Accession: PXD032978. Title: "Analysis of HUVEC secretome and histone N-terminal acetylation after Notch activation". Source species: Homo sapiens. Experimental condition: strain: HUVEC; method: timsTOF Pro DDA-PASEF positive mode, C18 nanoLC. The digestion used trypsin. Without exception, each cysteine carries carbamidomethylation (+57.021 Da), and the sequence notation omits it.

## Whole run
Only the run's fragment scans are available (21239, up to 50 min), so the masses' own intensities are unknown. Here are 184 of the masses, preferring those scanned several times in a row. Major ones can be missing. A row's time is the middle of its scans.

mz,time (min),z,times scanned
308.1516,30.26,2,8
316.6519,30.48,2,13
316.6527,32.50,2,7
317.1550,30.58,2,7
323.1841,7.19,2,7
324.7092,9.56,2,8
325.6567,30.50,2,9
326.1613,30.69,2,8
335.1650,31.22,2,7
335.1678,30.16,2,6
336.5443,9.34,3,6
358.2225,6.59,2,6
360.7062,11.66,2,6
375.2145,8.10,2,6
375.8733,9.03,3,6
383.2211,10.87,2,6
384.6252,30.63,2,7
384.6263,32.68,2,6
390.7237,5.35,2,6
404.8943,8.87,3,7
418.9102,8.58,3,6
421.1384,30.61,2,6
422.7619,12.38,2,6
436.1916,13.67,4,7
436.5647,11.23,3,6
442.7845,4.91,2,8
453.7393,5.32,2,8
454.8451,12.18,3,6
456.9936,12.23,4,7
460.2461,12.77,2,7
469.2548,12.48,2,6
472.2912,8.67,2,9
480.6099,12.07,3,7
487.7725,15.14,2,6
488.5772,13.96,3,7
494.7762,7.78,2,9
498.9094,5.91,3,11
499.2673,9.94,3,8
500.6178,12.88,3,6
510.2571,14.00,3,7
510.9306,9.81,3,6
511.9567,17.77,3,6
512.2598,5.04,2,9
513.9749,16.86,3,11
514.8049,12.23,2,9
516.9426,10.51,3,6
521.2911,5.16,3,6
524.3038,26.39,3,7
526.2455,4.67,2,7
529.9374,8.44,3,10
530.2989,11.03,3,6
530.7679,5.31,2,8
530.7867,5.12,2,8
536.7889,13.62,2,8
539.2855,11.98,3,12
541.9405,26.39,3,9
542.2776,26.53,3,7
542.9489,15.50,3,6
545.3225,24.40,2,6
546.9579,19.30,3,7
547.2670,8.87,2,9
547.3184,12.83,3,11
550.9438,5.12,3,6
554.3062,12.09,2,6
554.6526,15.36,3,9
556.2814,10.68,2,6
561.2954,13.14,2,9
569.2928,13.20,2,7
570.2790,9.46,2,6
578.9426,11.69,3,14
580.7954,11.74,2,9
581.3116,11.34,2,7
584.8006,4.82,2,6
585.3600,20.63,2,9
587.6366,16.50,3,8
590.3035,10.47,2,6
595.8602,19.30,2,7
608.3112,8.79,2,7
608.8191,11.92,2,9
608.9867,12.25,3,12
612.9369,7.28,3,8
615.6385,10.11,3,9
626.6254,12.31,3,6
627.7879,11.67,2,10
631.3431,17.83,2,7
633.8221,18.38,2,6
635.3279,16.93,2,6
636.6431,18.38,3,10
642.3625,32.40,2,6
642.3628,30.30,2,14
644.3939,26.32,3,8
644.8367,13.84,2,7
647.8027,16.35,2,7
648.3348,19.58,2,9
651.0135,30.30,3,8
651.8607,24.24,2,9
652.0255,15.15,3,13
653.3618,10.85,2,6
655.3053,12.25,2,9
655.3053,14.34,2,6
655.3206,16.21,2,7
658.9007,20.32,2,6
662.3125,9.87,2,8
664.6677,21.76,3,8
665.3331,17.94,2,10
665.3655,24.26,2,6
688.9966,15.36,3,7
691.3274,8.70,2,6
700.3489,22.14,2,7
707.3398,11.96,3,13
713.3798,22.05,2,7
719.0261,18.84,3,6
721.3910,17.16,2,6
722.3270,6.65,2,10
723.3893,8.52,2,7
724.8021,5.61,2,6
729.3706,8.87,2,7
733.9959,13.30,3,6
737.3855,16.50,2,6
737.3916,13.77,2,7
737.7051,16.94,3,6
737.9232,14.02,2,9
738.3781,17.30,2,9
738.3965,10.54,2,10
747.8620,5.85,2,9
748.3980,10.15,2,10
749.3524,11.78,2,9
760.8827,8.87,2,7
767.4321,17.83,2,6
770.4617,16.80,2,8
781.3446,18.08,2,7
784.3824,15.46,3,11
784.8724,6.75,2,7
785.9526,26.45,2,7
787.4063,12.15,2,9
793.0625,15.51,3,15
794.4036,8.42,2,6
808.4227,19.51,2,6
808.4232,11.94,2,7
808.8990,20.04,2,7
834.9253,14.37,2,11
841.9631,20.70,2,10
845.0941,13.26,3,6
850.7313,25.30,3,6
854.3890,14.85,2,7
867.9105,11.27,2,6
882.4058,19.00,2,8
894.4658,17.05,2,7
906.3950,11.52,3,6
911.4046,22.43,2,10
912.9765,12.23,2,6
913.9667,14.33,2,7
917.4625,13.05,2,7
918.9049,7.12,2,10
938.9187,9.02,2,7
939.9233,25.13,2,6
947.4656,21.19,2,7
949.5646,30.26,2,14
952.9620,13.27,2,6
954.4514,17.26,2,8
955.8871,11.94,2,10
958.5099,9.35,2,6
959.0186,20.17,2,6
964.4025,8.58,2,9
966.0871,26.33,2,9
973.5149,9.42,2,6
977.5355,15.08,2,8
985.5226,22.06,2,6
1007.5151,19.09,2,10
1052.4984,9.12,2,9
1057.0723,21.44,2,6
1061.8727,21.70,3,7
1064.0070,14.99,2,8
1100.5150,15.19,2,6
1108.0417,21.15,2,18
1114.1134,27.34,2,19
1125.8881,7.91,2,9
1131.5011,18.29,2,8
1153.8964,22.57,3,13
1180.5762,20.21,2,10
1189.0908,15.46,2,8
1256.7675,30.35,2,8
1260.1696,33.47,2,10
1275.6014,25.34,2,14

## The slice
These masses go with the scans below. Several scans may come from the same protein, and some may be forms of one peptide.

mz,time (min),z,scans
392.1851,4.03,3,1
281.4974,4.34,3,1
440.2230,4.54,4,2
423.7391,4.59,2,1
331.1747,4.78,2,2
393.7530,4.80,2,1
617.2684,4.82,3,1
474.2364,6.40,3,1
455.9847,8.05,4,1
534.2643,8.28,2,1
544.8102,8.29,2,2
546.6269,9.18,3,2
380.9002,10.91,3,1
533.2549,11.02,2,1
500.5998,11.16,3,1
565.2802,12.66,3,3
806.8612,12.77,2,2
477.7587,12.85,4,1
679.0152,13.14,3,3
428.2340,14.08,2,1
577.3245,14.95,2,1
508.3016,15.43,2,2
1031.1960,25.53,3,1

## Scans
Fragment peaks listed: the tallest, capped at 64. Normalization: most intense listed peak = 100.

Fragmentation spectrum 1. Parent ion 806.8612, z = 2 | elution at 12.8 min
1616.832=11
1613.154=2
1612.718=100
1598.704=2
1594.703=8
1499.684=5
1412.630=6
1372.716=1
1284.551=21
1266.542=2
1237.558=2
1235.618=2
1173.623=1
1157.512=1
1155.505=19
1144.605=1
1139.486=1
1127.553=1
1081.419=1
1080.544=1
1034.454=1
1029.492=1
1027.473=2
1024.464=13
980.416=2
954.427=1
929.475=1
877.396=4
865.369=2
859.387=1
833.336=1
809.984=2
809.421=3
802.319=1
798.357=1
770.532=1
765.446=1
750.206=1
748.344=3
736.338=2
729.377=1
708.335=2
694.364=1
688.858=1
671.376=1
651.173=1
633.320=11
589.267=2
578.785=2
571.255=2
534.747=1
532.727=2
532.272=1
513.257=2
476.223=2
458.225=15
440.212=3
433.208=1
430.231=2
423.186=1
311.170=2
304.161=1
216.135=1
Ion assignments:
- y2, 304.161
- y3, 433.208
- y4, 532.272
- y5, 633.320
- y6, 748.344
- y7, 877.396
- y8, 1024.464
- y9, 1155.505
- y10, 1284.551
- y11, 1412.630
- y12, 1499.684
- b4, 458.225
- b5, 589.267
- b6, 736.338
- b7, 865.369
- b8, 980.416
- y7-H2O, 859.387
- y10-H2O, 1266.542
- b3-H2O, 311.170
- b4-H2O, 440.212
- b5-H2O, 571.255
- a4, 430.231
- precursor-NH3 2+, 798.357
- precursor, 1612.718
- int. SKEM, 476.223
What it could be:
1. (ac)-ASKEMFEDTVEER - 0.99

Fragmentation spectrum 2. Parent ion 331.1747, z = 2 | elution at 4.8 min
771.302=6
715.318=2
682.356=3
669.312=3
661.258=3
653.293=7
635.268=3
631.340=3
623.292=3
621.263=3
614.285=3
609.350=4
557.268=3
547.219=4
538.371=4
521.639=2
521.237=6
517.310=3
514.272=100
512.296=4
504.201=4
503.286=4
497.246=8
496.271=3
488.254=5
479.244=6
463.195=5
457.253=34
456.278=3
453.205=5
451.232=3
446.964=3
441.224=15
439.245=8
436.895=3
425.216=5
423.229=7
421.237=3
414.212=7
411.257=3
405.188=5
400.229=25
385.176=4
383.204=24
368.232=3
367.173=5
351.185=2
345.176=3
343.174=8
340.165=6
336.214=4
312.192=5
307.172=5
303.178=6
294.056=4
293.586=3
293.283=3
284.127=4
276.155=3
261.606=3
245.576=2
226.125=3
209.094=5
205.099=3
Ion assignments:
- y3, 303.178
- y4, 400.229
- y5, 457.253
- y6, 514.272
- b2, 205.099
- y4-NH3, 383.204
- y6-NH3, 497.246
What it could be:
1. FGGPGAR - 0.99

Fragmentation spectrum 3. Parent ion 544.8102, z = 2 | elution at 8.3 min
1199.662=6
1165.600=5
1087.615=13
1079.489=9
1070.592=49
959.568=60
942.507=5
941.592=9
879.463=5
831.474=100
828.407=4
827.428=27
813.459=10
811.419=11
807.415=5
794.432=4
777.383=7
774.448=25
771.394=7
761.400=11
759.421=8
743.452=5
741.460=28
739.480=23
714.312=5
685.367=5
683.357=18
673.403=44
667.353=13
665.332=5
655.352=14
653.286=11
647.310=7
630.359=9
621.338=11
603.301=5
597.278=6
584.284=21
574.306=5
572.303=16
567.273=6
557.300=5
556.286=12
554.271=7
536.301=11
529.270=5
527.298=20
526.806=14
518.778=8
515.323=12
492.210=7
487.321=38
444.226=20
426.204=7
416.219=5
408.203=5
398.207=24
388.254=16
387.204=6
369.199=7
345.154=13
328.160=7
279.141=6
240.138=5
Ion assignments:
- y3, 388.254
- y4, 487.321
- y5, 673.403
- y6, 774.448
- y7, 831.474
- y8, 959.568
- b4, 416.219
- b8, 942.507
- y7-H2O, 813.459
- b2-H2O, 240.138
- b4-H2O, 398.207
- b5-H2O, 584.284
- b6-H2O, 683.357
- b7-H2O, 811.419
- precursor-NH3 2+, 536.301
- int. GTW, 345.154
- int. TWV, 387.204
- int. GTWV, 444.226
- int. WVQL, 527.298
What it could be:
1. EKGTWVQLK - 0.99

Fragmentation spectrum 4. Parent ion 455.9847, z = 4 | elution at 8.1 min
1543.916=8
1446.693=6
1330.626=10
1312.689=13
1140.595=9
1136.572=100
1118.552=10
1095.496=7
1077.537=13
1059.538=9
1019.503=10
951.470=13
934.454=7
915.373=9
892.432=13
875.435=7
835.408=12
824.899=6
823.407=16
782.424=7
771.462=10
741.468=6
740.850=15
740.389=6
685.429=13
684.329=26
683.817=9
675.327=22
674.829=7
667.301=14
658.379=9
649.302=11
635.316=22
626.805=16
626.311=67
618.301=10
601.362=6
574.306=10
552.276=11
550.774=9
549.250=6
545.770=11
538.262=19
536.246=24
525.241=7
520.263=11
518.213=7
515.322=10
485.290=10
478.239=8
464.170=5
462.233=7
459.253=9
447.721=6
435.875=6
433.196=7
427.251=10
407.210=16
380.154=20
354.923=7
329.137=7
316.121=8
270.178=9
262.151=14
Ion assignments:
- y2, 262.151
- y18 2+, 875.435
- b16, 1446.693
What it could be:
1. ATEAGGGNPSGIYSAIISR - 0.60
2. LVEIDNGKQREFESR isolated at M+1 - 0.20
3. anything else - 0.20

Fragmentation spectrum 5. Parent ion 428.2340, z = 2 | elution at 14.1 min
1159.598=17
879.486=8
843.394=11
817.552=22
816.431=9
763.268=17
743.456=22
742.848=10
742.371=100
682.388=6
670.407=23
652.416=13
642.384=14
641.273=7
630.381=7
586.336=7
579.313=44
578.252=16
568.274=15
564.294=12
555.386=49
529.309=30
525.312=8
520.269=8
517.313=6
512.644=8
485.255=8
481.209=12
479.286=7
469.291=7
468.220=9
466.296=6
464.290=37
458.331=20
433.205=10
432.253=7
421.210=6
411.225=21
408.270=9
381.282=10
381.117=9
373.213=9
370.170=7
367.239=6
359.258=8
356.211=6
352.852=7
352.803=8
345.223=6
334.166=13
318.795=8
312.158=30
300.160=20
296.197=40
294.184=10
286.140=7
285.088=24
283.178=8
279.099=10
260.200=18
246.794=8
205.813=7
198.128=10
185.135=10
Ion assignments:
- y2, 294.184
- y4, 464.290
- y5, 579.313
- y6, 742.371
- int. DGL, 286.140
- int. DGLF, 433.205
What it could be:
1. LYDGLFK - 0.95

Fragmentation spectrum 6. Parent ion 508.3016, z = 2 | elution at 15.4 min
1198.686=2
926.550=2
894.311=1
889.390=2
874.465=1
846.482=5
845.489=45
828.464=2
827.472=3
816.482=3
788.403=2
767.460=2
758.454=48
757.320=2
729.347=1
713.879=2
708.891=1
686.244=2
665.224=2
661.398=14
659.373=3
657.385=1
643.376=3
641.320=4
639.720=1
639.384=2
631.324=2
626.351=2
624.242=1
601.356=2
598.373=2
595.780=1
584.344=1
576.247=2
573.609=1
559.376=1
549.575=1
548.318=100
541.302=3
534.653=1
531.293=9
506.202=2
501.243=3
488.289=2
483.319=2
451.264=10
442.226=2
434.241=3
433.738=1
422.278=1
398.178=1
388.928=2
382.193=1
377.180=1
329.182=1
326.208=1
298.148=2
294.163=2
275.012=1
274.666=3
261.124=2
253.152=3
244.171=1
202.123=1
Ion assignments:
- y3, 451.264
- y4, 548.318
- y4 2+, 274.666
- y5, 661.398
- y6, 758.454
- y7, 845.489
- y3-NH3, 434.241
- y4-NH3, 531.293
- y7-H2O, 827.472
- y7-NH3, 828.464
- y8-H2O, 926.550
- int. PY, 261.124
- int. PLPYL, 584.344
What it could be:
1. AVSPLPYLR - 0.99

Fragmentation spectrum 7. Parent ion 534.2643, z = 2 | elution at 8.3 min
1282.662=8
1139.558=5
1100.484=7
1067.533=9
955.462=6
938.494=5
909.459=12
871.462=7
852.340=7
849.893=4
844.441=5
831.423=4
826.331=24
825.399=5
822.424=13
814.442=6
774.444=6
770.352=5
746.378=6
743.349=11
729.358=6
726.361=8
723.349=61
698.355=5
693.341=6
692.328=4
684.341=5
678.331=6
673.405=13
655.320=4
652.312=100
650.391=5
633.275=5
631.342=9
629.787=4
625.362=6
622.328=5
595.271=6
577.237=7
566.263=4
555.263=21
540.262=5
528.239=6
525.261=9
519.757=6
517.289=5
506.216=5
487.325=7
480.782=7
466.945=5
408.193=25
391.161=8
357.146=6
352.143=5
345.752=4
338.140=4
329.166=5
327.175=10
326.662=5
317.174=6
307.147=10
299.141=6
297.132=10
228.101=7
Ion assignments:
- y2, 307.147
- y3, 408.193
- y4, 555.263
- y5, 652.312
- y5 2+, 326.662
- y6, 723.349
- y7, 822.424
- y8, 909.459
- y3-NH3, 391.161
- b3-H2O, 228.101
- precursor-H2O 2+, 525.261
- precursor, 1067.533
What it could be:
1. SASVAPFTCK - 0.99

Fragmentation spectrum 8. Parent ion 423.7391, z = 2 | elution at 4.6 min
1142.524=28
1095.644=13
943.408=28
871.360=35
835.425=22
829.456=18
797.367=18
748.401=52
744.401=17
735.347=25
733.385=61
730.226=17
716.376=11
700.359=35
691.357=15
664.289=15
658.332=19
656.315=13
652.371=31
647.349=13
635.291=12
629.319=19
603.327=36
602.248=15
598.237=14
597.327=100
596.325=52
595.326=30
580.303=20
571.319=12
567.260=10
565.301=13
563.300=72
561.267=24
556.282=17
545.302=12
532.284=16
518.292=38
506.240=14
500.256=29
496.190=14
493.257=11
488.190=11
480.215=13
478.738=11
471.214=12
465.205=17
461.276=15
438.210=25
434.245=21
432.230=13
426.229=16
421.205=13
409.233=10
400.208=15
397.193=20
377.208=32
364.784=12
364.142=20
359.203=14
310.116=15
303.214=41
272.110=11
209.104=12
Ion assignments:
- y4, 461.276
- y5, 518.292
- y7, 733.385
- b5, 500.256
- b7, 700.359
- y6-NH3, 629.319
- b6-H2O, 595.326
What it could be:
1. ISQGNISK - 0.75
2. anything else - 0.25

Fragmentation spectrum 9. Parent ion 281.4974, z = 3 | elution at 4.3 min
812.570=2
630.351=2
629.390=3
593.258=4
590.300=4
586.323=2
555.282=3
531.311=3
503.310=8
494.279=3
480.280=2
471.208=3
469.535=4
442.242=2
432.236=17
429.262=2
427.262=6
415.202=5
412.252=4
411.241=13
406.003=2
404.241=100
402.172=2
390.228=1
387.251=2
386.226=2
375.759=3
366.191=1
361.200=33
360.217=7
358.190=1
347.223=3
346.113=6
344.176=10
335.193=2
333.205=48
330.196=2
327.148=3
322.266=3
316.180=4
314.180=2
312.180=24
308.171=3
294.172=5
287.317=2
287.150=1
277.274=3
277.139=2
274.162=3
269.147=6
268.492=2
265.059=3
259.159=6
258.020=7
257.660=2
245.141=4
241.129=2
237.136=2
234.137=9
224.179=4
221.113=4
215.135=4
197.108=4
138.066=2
Ion assignments:
- y2, 312.180
- y3, 411.241
- b3, 361.200
- b4, 432.236
- b5, 531.311
- b3-NH3, 344.176
- b4-NH3, 415.202
- a3, 333.205
- a4, 404.241
- a5, 503.310
- int. AVH, 308.171
What it could be:
1. GRFAVHR - 0.75
2. anything else - 0.25

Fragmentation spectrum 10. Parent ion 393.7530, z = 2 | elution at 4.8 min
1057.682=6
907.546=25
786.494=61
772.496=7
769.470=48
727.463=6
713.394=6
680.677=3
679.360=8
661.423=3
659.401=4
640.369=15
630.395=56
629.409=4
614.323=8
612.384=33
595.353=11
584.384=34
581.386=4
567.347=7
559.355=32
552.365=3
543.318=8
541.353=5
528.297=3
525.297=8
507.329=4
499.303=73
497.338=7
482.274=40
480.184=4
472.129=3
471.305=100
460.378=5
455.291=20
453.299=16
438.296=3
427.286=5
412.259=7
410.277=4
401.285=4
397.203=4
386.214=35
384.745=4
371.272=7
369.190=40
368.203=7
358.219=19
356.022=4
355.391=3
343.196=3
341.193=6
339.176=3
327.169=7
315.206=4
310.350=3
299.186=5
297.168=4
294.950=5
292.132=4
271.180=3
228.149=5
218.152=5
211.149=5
Ion assignments:
- y3, 401.285
- y5, 559.355
- y6, 630.395
- b2, 228.149
- b4, 386.214
- b5, 499.303
- b6, 612.384
- y2-NH3, 271.180
- y4-NH3, 455.291
- y5-H2O, 541.353
- b3-H2O, 297.168
- b4-H2O, 368.203
- b4-NH3, 369.190
- b5-NH3, 482.274
- b6-NH3, 595.353
- a4, 358.219
- a5, 471.305
- precursor-H2O 2+, 384.745
- precursor, 786.494
- int. ASAI, 343.196
What it could be:
1. RASAILR - 0.80
2. anything else - 0.20

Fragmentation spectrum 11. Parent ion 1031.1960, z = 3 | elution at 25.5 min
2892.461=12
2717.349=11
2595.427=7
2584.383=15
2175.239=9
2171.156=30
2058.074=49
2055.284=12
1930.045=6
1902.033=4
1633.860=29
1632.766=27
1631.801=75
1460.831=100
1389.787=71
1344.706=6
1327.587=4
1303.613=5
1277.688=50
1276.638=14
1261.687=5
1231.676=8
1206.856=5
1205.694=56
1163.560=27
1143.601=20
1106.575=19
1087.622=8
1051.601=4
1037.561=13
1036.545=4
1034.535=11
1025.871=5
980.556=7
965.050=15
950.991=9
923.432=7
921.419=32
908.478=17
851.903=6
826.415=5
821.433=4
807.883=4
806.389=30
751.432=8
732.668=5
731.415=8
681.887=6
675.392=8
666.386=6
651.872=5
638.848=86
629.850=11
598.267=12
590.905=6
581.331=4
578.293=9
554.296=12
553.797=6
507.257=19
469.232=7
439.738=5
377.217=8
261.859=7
Ion assignments:
- y4, 507.257
- y5, 578.293
- y7, 806.389
- y8, 921.419
- y10, 1163.560
- y11, 1276.638
- y15 2+, 851.903
- b9 2+, 439.738
- b11, 1106.575
- b11 2+, 553.797
- b13 2+, 638.848
- b14, 1389.787
- b15, 1460.831
- b18 2+, 908.478
- b20, 2058.074
- b21, 2171.156
- b22 2+, 1143.601
- y14-NH3 2+, 807.883
- b7-H2O, 675.392
- b13-H2O 2+, 629.850
- int. PEEL, 469.232
- int. PEELE, 598.267
What it could be:
1. KGPAPELQGVEVALAPEELELDPMAMTQK - 0.90

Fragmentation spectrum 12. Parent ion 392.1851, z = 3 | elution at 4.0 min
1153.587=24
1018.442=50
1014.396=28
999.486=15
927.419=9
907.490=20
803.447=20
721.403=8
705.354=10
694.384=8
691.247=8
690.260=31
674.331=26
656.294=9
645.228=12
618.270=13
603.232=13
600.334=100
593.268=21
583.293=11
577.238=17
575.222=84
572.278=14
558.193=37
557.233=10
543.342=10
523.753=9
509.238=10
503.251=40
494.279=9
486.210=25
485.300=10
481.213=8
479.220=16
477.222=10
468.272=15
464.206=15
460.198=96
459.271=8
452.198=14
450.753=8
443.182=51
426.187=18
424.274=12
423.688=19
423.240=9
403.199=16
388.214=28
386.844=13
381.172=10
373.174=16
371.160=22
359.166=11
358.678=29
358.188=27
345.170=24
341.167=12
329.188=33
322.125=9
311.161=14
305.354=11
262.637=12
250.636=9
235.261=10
Ion assignments:
- y3, 329.188
- y4, 485.300
- y8 2+, 481.213
- y9, 1018.442
- b3, 345.170
- b4, 460.198
- b5, 575.222
- b6, 690.260
- b7 2+, 423.688
- b8 2+, 452.198
- y4-NH3, 468.272
- y5-NH3, 583.293
- b5-NH3, 558.193
- b8-H2O 2+, 443.182
What it could be:
1. RGMDDDRGPR - 0.99

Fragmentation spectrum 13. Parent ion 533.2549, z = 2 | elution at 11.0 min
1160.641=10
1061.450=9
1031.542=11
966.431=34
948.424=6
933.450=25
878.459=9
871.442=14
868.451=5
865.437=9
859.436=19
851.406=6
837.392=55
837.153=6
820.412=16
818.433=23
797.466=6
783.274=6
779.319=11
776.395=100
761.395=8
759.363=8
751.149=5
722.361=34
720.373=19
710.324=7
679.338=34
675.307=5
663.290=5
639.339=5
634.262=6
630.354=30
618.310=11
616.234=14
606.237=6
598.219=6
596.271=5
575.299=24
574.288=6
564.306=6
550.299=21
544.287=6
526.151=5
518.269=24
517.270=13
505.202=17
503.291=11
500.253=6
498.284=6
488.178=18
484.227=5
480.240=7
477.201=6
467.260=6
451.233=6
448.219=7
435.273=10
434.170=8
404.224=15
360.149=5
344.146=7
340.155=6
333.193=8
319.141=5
Ion assignments:
- y2, 333.193
- y3, 404.224
- y4, 518.269
- y5, 575.299
- y6, 722.361
- y7, 837.392
- y8, 966.431
- b3, 344.146
- y8-H2O, 948.424
- int. FGN, 319.141
- int. DFGN, 434.170
What it could be:
1. VEDFGNAWK - 0.99

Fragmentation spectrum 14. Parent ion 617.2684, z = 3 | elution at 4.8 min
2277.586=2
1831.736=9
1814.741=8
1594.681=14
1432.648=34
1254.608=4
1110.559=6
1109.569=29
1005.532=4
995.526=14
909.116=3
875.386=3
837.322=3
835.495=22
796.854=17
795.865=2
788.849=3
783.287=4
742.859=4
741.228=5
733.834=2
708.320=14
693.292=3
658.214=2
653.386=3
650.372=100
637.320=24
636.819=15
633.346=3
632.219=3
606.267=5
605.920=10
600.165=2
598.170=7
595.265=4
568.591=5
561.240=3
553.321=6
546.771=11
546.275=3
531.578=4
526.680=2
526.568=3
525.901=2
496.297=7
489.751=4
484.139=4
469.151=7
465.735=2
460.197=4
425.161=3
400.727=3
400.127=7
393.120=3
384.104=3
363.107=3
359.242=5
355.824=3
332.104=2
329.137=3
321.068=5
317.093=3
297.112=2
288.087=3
Ion assignments:
- y3, 359.242
- y4, 496.297
- y5, 553.321
- y6, 650.372
- y8, 835.495
- y9, 995.526
- y10, 1109.569
- y11 2+, 636.819
- y12, 1432.648
- y13 2+, 796.854
- b5, 741.228
- y6-NH3, 633.346
- y9-NH3 2+, 489.751
- y10-NH3 2+, 546.771
- y12-NH3 2+, 708.320
- b3-H2O, 400.127
- int. CC, 321.068
- int. NCG, 332.104
- int. NCGK, 460.197
What it could be:
1. EQCCYNCGKPGHLAR - 0.99

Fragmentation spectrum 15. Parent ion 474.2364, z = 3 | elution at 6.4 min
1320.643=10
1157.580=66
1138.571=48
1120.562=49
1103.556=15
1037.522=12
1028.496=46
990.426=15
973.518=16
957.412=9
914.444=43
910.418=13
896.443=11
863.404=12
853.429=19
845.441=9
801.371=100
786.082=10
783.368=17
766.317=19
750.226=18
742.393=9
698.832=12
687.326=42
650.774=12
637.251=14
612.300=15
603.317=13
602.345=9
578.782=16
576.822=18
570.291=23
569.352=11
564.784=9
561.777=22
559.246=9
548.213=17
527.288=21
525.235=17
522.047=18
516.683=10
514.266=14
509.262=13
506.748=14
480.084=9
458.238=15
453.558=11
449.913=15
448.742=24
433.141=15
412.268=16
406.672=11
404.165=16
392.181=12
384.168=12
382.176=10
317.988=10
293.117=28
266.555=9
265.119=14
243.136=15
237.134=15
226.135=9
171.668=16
Ion assignments:
- y3, 412.268
- y4, 527.288
- y5, 687.326
- y6, 801.371
- y7, 914.444
- y8 2+, 514.266
- y9 2+, 578.782
- b2, 265.119
- y6-H2O, 783.368
- y6-H2O 2+, 392.181
- y7-H2O, 896.443
- y9-H2O, 1138.571
What it could be:
1. TYELLNCDKHK - 0.99

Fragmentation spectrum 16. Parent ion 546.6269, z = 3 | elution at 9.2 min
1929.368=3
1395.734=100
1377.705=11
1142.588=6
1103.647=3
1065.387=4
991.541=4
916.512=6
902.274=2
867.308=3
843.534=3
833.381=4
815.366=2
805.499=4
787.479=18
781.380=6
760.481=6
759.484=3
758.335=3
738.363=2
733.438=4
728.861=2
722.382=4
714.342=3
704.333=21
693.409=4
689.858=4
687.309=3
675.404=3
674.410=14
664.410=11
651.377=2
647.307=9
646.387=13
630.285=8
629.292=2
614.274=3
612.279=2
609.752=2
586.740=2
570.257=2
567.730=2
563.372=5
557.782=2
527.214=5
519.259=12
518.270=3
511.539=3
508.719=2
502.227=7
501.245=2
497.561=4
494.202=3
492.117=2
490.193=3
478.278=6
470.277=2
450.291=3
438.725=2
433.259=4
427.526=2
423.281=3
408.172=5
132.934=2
Ion assignments:
- y4, 519.259
- y5, 647.307
- y6, 704.333
- y7, 833.381
- y10, 1142.588
- y12, 1395.734
- b7, 805.499
- b9, 991.541
- y4-H2O, 501.245
- y4-NH3, 502.227
- y5-H2O, 629.292
- y5-NH3, 630.285
- y6-NH3, 687.309
- y7-H2O, 815.366
- y12-H2O, 1377.705
- y12-NH3 2+, 689.858
- b4-H2O, 478.278
- b6-H2O, 674.410
- b7-H2O, 787.479
- b8-H2O, 916.512
- int. PRPVL, 563.372
What it could be:
1. ELPRPVLEGQQSER - 0.90

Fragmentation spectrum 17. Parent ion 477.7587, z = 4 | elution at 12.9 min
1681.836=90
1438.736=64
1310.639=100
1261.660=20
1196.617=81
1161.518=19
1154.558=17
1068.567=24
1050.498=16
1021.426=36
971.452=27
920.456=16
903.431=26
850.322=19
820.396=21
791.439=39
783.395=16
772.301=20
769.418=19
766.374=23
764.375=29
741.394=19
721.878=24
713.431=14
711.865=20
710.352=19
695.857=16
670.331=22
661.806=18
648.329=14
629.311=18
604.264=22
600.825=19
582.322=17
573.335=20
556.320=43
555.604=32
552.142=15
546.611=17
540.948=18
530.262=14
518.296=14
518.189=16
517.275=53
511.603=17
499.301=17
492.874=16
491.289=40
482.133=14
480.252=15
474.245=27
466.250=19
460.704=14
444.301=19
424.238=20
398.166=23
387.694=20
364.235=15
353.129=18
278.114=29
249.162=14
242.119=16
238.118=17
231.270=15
Ion assignments:
- y3, 444.301
- y4, 573.335
- y7, 920.456
- y8 2+, 517.275
- y9, 1196.617
- y10, 1310.639
- y11, 1438.736
- y11 3+, 480.252
- y14, 1681.836
- y4-NH3, 556.320
- y7-NH3, 903.431
What it could be:
1. ILAGDKNYITMDELRR - 0.90

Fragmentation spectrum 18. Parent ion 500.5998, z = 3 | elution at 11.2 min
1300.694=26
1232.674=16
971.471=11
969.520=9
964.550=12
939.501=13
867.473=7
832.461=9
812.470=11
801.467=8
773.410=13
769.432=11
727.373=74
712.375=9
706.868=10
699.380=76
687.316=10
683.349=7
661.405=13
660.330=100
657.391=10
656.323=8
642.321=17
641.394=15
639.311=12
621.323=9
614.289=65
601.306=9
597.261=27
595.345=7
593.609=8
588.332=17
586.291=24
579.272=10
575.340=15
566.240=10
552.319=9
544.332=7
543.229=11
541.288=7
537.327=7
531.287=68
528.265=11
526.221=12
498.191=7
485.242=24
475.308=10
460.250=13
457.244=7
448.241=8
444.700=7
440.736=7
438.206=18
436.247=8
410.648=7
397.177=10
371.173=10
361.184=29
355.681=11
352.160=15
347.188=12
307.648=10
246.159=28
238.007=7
Ion assignments:
- y2, 246.159
- y3, 361.184
- y4, 460.250
- y5, 531.287
- y6, 660.330
- y7, 773.410
- y11, 1300.694
- b4, 485.242
- b5, 614.289
- b5 2+, 307.648
- b6, 727.373
- y6-H2O, 642.321
- b5-NH3, 597.261
- b6-NH3 2+, 355.681
- a5, 586.291
- a6, 699.380
What it could be:
1. AQERELLEAVDAR - 0.99

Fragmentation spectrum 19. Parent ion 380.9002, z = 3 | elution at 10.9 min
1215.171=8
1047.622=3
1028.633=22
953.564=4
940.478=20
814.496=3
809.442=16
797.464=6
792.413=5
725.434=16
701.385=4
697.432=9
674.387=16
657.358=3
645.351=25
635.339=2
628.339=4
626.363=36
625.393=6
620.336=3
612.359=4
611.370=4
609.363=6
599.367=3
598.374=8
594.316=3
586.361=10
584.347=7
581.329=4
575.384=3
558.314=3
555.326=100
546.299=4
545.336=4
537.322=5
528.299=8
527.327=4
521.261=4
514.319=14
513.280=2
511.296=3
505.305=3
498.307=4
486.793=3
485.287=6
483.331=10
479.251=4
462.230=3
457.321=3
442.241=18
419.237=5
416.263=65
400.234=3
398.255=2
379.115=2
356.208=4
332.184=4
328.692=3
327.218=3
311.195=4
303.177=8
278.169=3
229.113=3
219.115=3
Ion assignments:
- y2, 303.177
- y3, 416.263
- y5, 586.361
- y6, 701.385
- b3, 327.218
- b5, 555.326
- b5 2+, 278.169
- b6, 626.363
- b7, 725.434
- y3-H2O, 398.255
- y4-NH3, 498.307
- y7-NH3, 797.464
- y8-NH3, 953.564
- y9-H2O 2+, 505.305
- b5-H2O, 537.322
- a5, 527.327
- a7, 697.432
- int. GRLD, 442.241
What it could be:
1. LGRLDAVLQR - 0.99

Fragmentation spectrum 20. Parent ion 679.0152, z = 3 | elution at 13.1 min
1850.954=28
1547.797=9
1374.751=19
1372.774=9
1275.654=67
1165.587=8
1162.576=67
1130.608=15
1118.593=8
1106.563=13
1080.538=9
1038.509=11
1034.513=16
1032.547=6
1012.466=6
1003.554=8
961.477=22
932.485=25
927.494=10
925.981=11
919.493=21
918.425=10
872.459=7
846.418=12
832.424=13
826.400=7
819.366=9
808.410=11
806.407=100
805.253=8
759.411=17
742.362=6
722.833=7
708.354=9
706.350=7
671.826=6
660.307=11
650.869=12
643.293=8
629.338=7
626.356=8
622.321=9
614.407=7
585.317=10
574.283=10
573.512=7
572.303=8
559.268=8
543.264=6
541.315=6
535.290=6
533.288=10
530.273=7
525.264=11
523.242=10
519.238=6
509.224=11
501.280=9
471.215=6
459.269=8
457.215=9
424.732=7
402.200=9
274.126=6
Ion assignments:
- y4, 535.290
- y5, 622.321
- y7, 806.407
- y8, 919.493
- y9, 1034.513
- y11, 1162.576
- y12, 1275.654
- y19 2+, 961.477
- b6, 574.283
- b8-H2O, 742.362
What it could be:
1. LASTNSSVLGADLPSSMKEK - 0.99

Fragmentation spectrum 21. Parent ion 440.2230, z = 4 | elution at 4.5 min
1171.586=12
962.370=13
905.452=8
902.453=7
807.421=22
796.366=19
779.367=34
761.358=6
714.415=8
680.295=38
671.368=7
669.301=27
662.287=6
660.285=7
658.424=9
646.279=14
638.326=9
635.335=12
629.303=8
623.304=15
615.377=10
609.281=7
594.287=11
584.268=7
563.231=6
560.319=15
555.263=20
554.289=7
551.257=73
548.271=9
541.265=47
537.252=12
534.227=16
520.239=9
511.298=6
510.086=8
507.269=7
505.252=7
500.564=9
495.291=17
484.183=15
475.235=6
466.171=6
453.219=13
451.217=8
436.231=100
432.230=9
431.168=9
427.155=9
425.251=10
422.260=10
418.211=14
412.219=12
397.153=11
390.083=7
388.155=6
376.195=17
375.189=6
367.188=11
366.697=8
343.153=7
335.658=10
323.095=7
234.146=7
Ion assignments:
- y4, 436.231
- y5, 551.257
- y6, 680.295
- y8, 905.452
- y8 2+, 453.219
- y10 3+, 367.188
- y5-NH3, 534.227
- y6-H2O, 662.287
- y10-H2O 2+, 541.265
- b5-H2O, 554.289
- b7-NH3, 779.367
- b8-H2O 2+, 418.211
- int. GPKE, 412.219
- int. SDSH, 427.155
- int. PKEDGG, 584.268
What it could be:
1. QLKSDSHGPKEDGGFR - 0.90

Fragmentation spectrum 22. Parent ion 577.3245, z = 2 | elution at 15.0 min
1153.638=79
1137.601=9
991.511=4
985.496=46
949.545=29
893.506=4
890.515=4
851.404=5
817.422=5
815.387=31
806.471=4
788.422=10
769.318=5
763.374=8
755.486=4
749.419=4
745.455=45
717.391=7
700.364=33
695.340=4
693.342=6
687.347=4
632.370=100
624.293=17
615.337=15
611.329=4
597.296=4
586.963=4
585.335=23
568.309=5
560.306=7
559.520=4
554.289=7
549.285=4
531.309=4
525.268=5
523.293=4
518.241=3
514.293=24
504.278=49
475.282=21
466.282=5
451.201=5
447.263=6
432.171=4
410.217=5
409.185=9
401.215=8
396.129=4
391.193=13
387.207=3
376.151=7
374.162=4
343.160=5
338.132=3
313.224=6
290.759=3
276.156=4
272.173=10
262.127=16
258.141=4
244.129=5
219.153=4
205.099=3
Ion assignments:
- y3, 391.193
- y4, 504.278
- y5, 632.370
- y6, 745.455
- y8, 949.545
- y8 2+, 475.282
- b2, 205.099
- b4, 409.185
- y3-NH3, 374.162
- y5-NH3, 615.337
- precursor-H2O 2+, 568.309
- precursor, 1153.638
What it could be:
1. GFGFIKLESR - 0.99

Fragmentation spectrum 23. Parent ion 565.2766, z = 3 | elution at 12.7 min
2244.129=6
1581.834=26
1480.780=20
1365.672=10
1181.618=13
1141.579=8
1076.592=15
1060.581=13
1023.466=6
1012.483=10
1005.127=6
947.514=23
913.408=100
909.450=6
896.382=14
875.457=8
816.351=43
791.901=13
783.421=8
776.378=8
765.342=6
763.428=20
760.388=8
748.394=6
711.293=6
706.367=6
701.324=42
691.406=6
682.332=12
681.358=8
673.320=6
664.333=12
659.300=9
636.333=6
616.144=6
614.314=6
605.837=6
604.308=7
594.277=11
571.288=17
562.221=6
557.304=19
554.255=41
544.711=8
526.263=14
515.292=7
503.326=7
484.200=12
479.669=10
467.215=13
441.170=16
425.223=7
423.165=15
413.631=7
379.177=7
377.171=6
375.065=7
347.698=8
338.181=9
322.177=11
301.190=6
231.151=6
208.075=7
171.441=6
Ion assignments:
- y5, 682.332
- y9 2+, 571.288
- y13 2+, 791.901
- b8, 913.408
- b9, 1012.483
- y5-H2O, 664.333
- b8-NH3, 896.382
What it could be:
1. (pyro)-QLAAWCSLVLSFCR - 0.75
2. anything else - 0.25

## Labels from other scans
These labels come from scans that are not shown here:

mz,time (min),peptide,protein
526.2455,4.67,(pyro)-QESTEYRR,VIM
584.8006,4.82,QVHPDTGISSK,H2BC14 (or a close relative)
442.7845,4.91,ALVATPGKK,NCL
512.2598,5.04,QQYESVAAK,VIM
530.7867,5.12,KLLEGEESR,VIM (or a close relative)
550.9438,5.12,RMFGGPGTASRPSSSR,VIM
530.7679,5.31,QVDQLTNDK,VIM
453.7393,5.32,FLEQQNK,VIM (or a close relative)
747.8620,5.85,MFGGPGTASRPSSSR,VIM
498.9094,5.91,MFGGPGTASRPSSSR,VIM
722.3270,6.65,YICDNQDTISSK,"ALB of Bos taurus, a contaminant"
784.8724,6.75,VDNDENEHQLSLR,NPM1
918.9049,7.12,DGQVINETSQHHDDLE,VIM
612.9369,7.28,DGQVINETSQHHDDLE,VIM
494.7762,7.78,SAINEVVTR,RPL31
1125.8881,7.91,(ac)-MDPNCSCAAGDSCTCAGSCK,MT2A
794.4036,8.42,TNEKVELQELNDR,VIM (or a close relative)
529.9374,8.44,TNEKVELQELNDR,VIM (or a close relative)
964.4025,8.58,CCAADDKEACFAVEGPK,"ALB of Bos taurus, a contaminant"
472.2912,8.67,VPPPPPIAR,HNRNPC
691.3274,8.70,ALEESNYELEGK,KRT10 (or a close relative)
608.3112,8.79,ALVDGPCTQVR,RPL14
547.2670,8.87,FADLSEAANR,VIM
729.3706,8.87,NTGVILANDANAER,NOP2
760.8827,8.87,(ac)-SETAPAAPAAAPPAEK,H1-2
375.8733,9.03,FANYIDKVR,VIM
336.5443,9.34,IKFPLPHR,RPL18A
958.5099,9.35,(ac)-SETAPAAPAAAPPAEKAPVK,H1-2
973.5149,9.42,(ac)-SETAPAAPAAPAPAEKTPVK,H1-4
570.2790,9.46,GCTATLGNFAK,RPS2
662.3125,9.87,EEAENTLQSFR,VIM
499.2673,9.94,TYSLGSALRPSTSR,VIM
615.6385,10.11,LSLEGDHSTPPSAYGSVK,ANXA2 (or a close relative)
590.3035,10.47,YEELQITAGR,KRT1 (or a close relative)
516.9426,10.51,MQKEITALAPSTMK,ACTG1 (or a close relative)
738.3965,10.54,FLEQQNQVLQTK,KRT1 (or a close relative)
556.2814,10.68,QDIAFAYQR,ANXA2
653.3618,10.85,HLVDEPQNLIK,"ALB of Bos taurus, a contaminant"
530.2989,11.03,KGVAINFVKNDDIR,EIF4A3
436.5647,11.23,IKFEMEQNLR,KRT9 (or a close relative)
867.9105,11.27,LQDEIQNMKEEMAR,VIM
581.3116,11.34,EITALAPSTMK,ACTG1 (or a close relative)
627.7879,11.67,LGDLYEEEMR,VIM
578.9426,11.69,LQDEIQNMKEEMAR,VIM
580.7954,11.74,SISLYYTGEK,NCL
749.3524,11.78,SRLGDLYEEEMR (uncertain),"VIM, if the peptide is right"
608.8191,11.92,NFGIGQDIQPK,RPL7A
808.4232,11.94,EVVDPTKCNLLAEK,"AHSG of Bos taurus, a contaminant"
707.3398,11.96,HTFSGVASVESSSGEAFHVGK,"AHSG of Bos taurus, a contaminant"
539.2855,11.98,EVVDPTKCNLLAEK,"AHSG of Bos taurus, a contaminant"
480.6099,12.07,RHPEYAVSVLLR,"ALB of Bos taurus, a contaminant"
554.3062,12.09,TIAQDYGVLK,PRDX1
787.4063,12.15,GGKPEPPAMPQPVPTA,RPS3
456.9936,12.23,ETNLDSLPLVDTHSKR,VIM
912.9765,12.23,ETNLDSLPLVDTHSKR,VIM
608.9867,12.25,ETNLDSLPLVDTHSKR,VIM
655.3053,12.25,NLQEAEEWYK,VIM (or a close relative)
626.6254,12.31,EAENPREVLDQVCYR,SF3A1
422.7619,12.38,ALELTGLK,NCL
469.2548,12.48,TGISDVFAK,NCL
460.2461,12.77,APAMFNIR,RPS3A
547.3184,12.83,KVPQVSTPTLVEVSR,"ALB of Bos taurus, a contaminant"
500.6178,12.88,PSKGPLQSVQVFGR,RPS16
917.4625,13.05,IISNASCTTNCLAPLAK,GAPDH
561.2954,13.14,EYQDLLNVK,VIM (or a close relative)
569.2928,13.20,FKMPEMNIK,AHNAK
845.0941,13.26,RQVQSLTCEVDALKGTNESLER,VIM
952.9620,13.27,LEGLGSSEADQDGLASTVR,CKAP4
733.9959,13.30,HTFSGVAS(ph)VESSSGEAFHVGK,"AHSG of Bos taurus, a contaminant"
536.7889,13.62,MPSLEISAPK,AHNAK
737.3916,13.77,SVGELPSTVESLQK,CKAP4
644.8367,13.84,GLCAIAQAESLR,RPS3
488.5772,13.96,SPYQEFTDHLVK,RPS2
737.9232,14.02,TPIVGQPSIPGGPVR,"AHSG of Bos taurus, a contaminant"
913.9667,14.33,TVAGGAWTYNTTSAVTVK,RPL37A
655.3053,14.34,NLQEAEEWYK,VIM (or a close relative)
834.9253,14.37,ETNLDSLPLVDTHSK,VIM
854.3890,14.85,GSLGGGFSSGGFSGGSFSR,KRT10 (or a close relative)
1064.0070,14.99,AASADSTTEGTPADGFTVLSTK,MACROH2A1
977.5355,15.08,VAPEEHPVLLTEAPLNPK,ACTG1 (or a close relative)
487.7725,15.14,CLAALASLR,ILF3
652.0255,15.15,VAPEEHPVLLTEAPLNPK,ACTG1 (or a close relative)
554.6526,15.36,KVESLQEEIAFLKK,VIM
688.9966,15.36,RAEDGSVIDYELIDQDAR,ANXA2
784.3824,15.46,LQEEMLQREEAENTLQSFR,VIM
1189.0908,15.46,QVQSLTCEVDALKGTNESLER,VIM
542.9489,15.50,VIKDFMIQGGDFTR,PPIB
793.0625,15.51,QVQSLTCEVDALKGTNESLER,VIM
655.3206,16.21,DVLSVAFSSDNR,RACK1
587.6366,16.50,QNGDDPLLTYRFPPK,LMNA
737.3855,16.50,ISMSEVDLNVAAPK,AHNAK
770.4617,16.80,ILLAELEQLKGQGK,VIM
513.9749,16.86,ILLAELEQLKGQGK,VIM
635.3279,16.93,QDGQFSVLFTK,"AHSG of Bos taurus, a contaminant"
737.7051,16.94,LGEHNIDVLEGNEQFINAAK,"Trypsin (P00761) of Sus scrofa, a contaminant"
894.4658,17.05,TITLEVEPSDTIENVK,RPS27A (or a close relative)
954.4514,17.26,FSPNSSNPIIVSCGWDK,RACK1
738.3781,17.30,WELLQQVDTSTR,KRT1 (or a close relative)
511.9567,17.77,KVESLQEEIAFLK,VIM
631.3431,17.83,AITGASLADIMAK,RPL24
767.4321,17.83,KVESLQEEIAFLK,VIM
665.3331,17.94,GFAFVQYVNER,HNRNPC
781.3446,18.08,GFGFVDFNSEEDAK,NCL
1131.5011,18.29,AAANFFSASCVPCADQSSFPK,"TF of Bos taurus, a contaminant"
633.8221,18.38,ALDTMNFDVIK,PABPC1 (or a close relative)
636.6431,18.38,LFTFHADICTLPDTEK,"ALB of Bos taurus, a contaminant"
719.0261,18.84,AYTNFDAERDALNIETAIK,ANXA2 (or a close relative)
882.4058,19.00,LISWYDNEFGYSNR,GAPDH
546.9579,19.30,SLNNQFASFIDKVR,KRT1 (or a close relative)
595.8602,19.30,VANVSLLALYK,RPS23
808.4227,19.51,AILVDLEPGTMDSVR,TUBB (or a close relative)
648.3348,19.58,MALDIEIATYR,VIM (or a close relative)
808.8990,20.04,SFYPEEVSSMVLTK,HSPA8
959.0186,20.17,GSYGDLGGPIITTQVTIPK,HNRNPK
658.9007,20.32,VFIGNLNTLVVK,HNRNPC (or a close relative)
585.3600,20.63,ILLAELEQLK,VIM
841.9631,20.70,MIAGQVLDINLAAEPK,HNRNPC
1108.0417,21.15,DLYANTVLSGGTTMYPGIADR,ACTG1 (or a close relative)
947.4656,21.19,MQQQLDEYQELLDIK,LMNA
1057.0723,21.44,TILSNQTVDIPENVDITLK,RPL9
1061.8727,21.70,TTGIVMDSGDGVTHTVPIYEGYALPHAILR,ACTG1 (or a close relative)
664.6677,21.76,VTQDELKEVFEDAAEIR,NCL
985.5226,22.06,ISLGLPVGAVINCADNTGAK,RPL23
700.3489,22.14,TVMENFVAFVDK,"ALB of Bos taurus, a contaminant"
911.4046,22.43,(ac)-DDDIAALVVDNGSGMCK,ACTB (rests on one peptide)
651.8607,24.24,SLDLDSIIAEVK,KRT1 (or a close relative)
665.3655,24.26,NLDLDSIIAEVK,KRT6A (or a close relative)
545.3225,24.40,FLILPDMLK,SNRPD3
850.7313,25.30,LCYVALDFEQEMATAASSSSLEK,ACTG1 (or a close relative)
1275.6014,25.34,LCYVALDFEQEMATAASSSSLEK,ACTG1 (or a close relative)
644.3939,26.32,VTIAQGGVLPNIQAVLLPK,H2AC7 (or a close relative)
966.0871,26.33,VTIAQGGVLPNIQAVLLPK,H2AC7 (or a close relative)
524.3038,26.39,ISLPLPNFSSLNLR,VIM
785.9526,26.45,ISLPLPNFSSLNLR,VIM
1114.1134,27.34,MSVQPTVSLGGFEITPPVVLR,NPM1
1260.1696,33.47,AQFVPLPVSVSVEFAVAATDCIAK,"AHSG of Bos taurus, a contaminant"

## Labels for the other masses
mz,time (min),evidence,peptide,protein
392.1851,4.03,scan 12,RGMDDDRGPR,EIF3A
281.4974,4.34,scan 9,GRFAVHR (uncertain),"RPS4X (or a close relative), if the peptide is right"
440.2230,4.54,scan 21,QLKSDSHGPKEDGGFR,CKAP4
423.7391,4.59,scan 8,ISQGNISK (uncertain),"SRP72, if the peptide is right"
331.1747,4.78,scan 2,FGGPGAR,RPS16
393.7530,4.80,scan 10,RASAILR (uncertain),-
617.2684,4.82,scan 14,EQCCYNCGKPGHLAR,CNBP
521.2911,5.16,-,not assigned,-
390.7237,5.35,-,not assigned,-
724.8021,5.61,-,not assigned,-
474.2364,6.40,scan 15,TYELLNCDKHK,EMG1
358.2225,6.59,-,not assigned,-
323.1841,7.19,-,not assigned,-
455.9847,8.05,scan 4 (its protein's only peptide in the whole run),ATEAGGGNPSGIYSAIISR (uncertain),"CAPN3, if the peptide is right (rests on one peptide)"
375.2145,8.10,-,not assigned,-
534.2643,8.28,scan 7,SASVAPFTCK,NUP153
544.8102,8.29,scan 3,EKGTWVQLK,RPL21
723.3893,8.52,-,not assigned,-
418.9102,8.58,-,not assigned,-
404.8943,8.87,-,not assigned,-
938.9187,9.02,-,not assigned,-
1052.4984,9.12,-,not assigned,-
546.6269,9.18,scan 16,ELPRPVLEGQQSER,UTP14A (or a close relative)
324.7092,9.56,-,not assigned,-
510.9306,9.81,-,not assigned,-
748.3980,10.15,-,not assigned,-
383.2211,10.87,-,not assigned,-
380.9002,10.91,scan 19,LGRLDAVLQR,PML
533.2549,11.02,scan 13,VEDFGNAWK,VWF
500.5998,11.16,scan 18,AQERELLEAVDAR,PML
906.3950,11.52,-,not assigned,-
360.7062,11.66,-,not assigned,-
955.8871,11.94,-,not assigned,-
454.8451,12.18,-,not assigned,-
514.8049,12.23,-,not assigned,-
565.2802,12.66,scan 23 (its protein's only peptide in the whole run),(pyro)-QLAAWCSLVLSFCR (uncertain),"VPS25, if the peptide is right (rests on one peptide)"
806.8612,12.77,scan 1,(ac)-ASKEMFEDTVEER,RBBP7
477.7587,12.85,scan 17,ILAGDKNYITMDELRR,ACTN1
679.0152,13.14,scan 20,LASTNSSVLGADLPSSMKEK,TCOF1
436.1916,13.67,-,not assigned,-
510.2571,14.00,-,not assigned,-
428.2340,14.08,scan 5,LYDGLFK,DDB1
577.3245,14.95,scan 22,GFGFIKLESR,SFPQ
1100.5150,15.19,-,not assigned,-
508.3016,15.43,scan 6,AVSPLPYLR,VWF
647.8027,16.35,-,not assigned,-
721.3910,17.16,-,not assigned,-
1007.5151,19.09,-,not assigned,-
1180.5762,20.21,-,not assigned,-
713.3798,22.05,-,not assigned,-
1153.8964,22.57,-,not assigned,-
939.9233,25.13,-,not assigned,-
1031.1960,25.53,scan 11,KGPAPELQGVEVALAPEELELDPMAMTQK,SF3B2
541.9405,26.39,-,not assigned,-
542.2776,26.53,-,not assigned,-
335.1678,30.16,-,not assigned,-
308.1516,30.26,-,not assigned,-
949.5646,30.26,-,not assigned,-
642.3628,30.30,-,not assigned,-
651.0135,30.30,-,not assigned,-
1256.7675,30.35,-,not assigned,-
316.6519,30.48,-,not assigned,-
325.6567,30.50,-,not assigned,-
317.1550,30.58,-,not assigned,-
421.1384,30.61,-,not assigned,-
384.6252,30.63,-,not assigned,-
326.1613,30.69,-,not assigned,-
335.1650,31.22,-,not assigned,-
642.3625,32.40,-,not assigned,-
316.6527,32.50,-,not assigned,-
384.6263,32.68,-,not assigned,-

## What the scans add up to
- Scans 6 and 13: 2 peptides of von Willebrand factor (VWF, P04275). These scans cover residues 546-554 and 598-606 of its 2813 residues.
- Scans 18 and 19: 2 peptides of Protein PML (PML, P29590). These scans cover residues 292-304 and 316-325 of its 882 residues.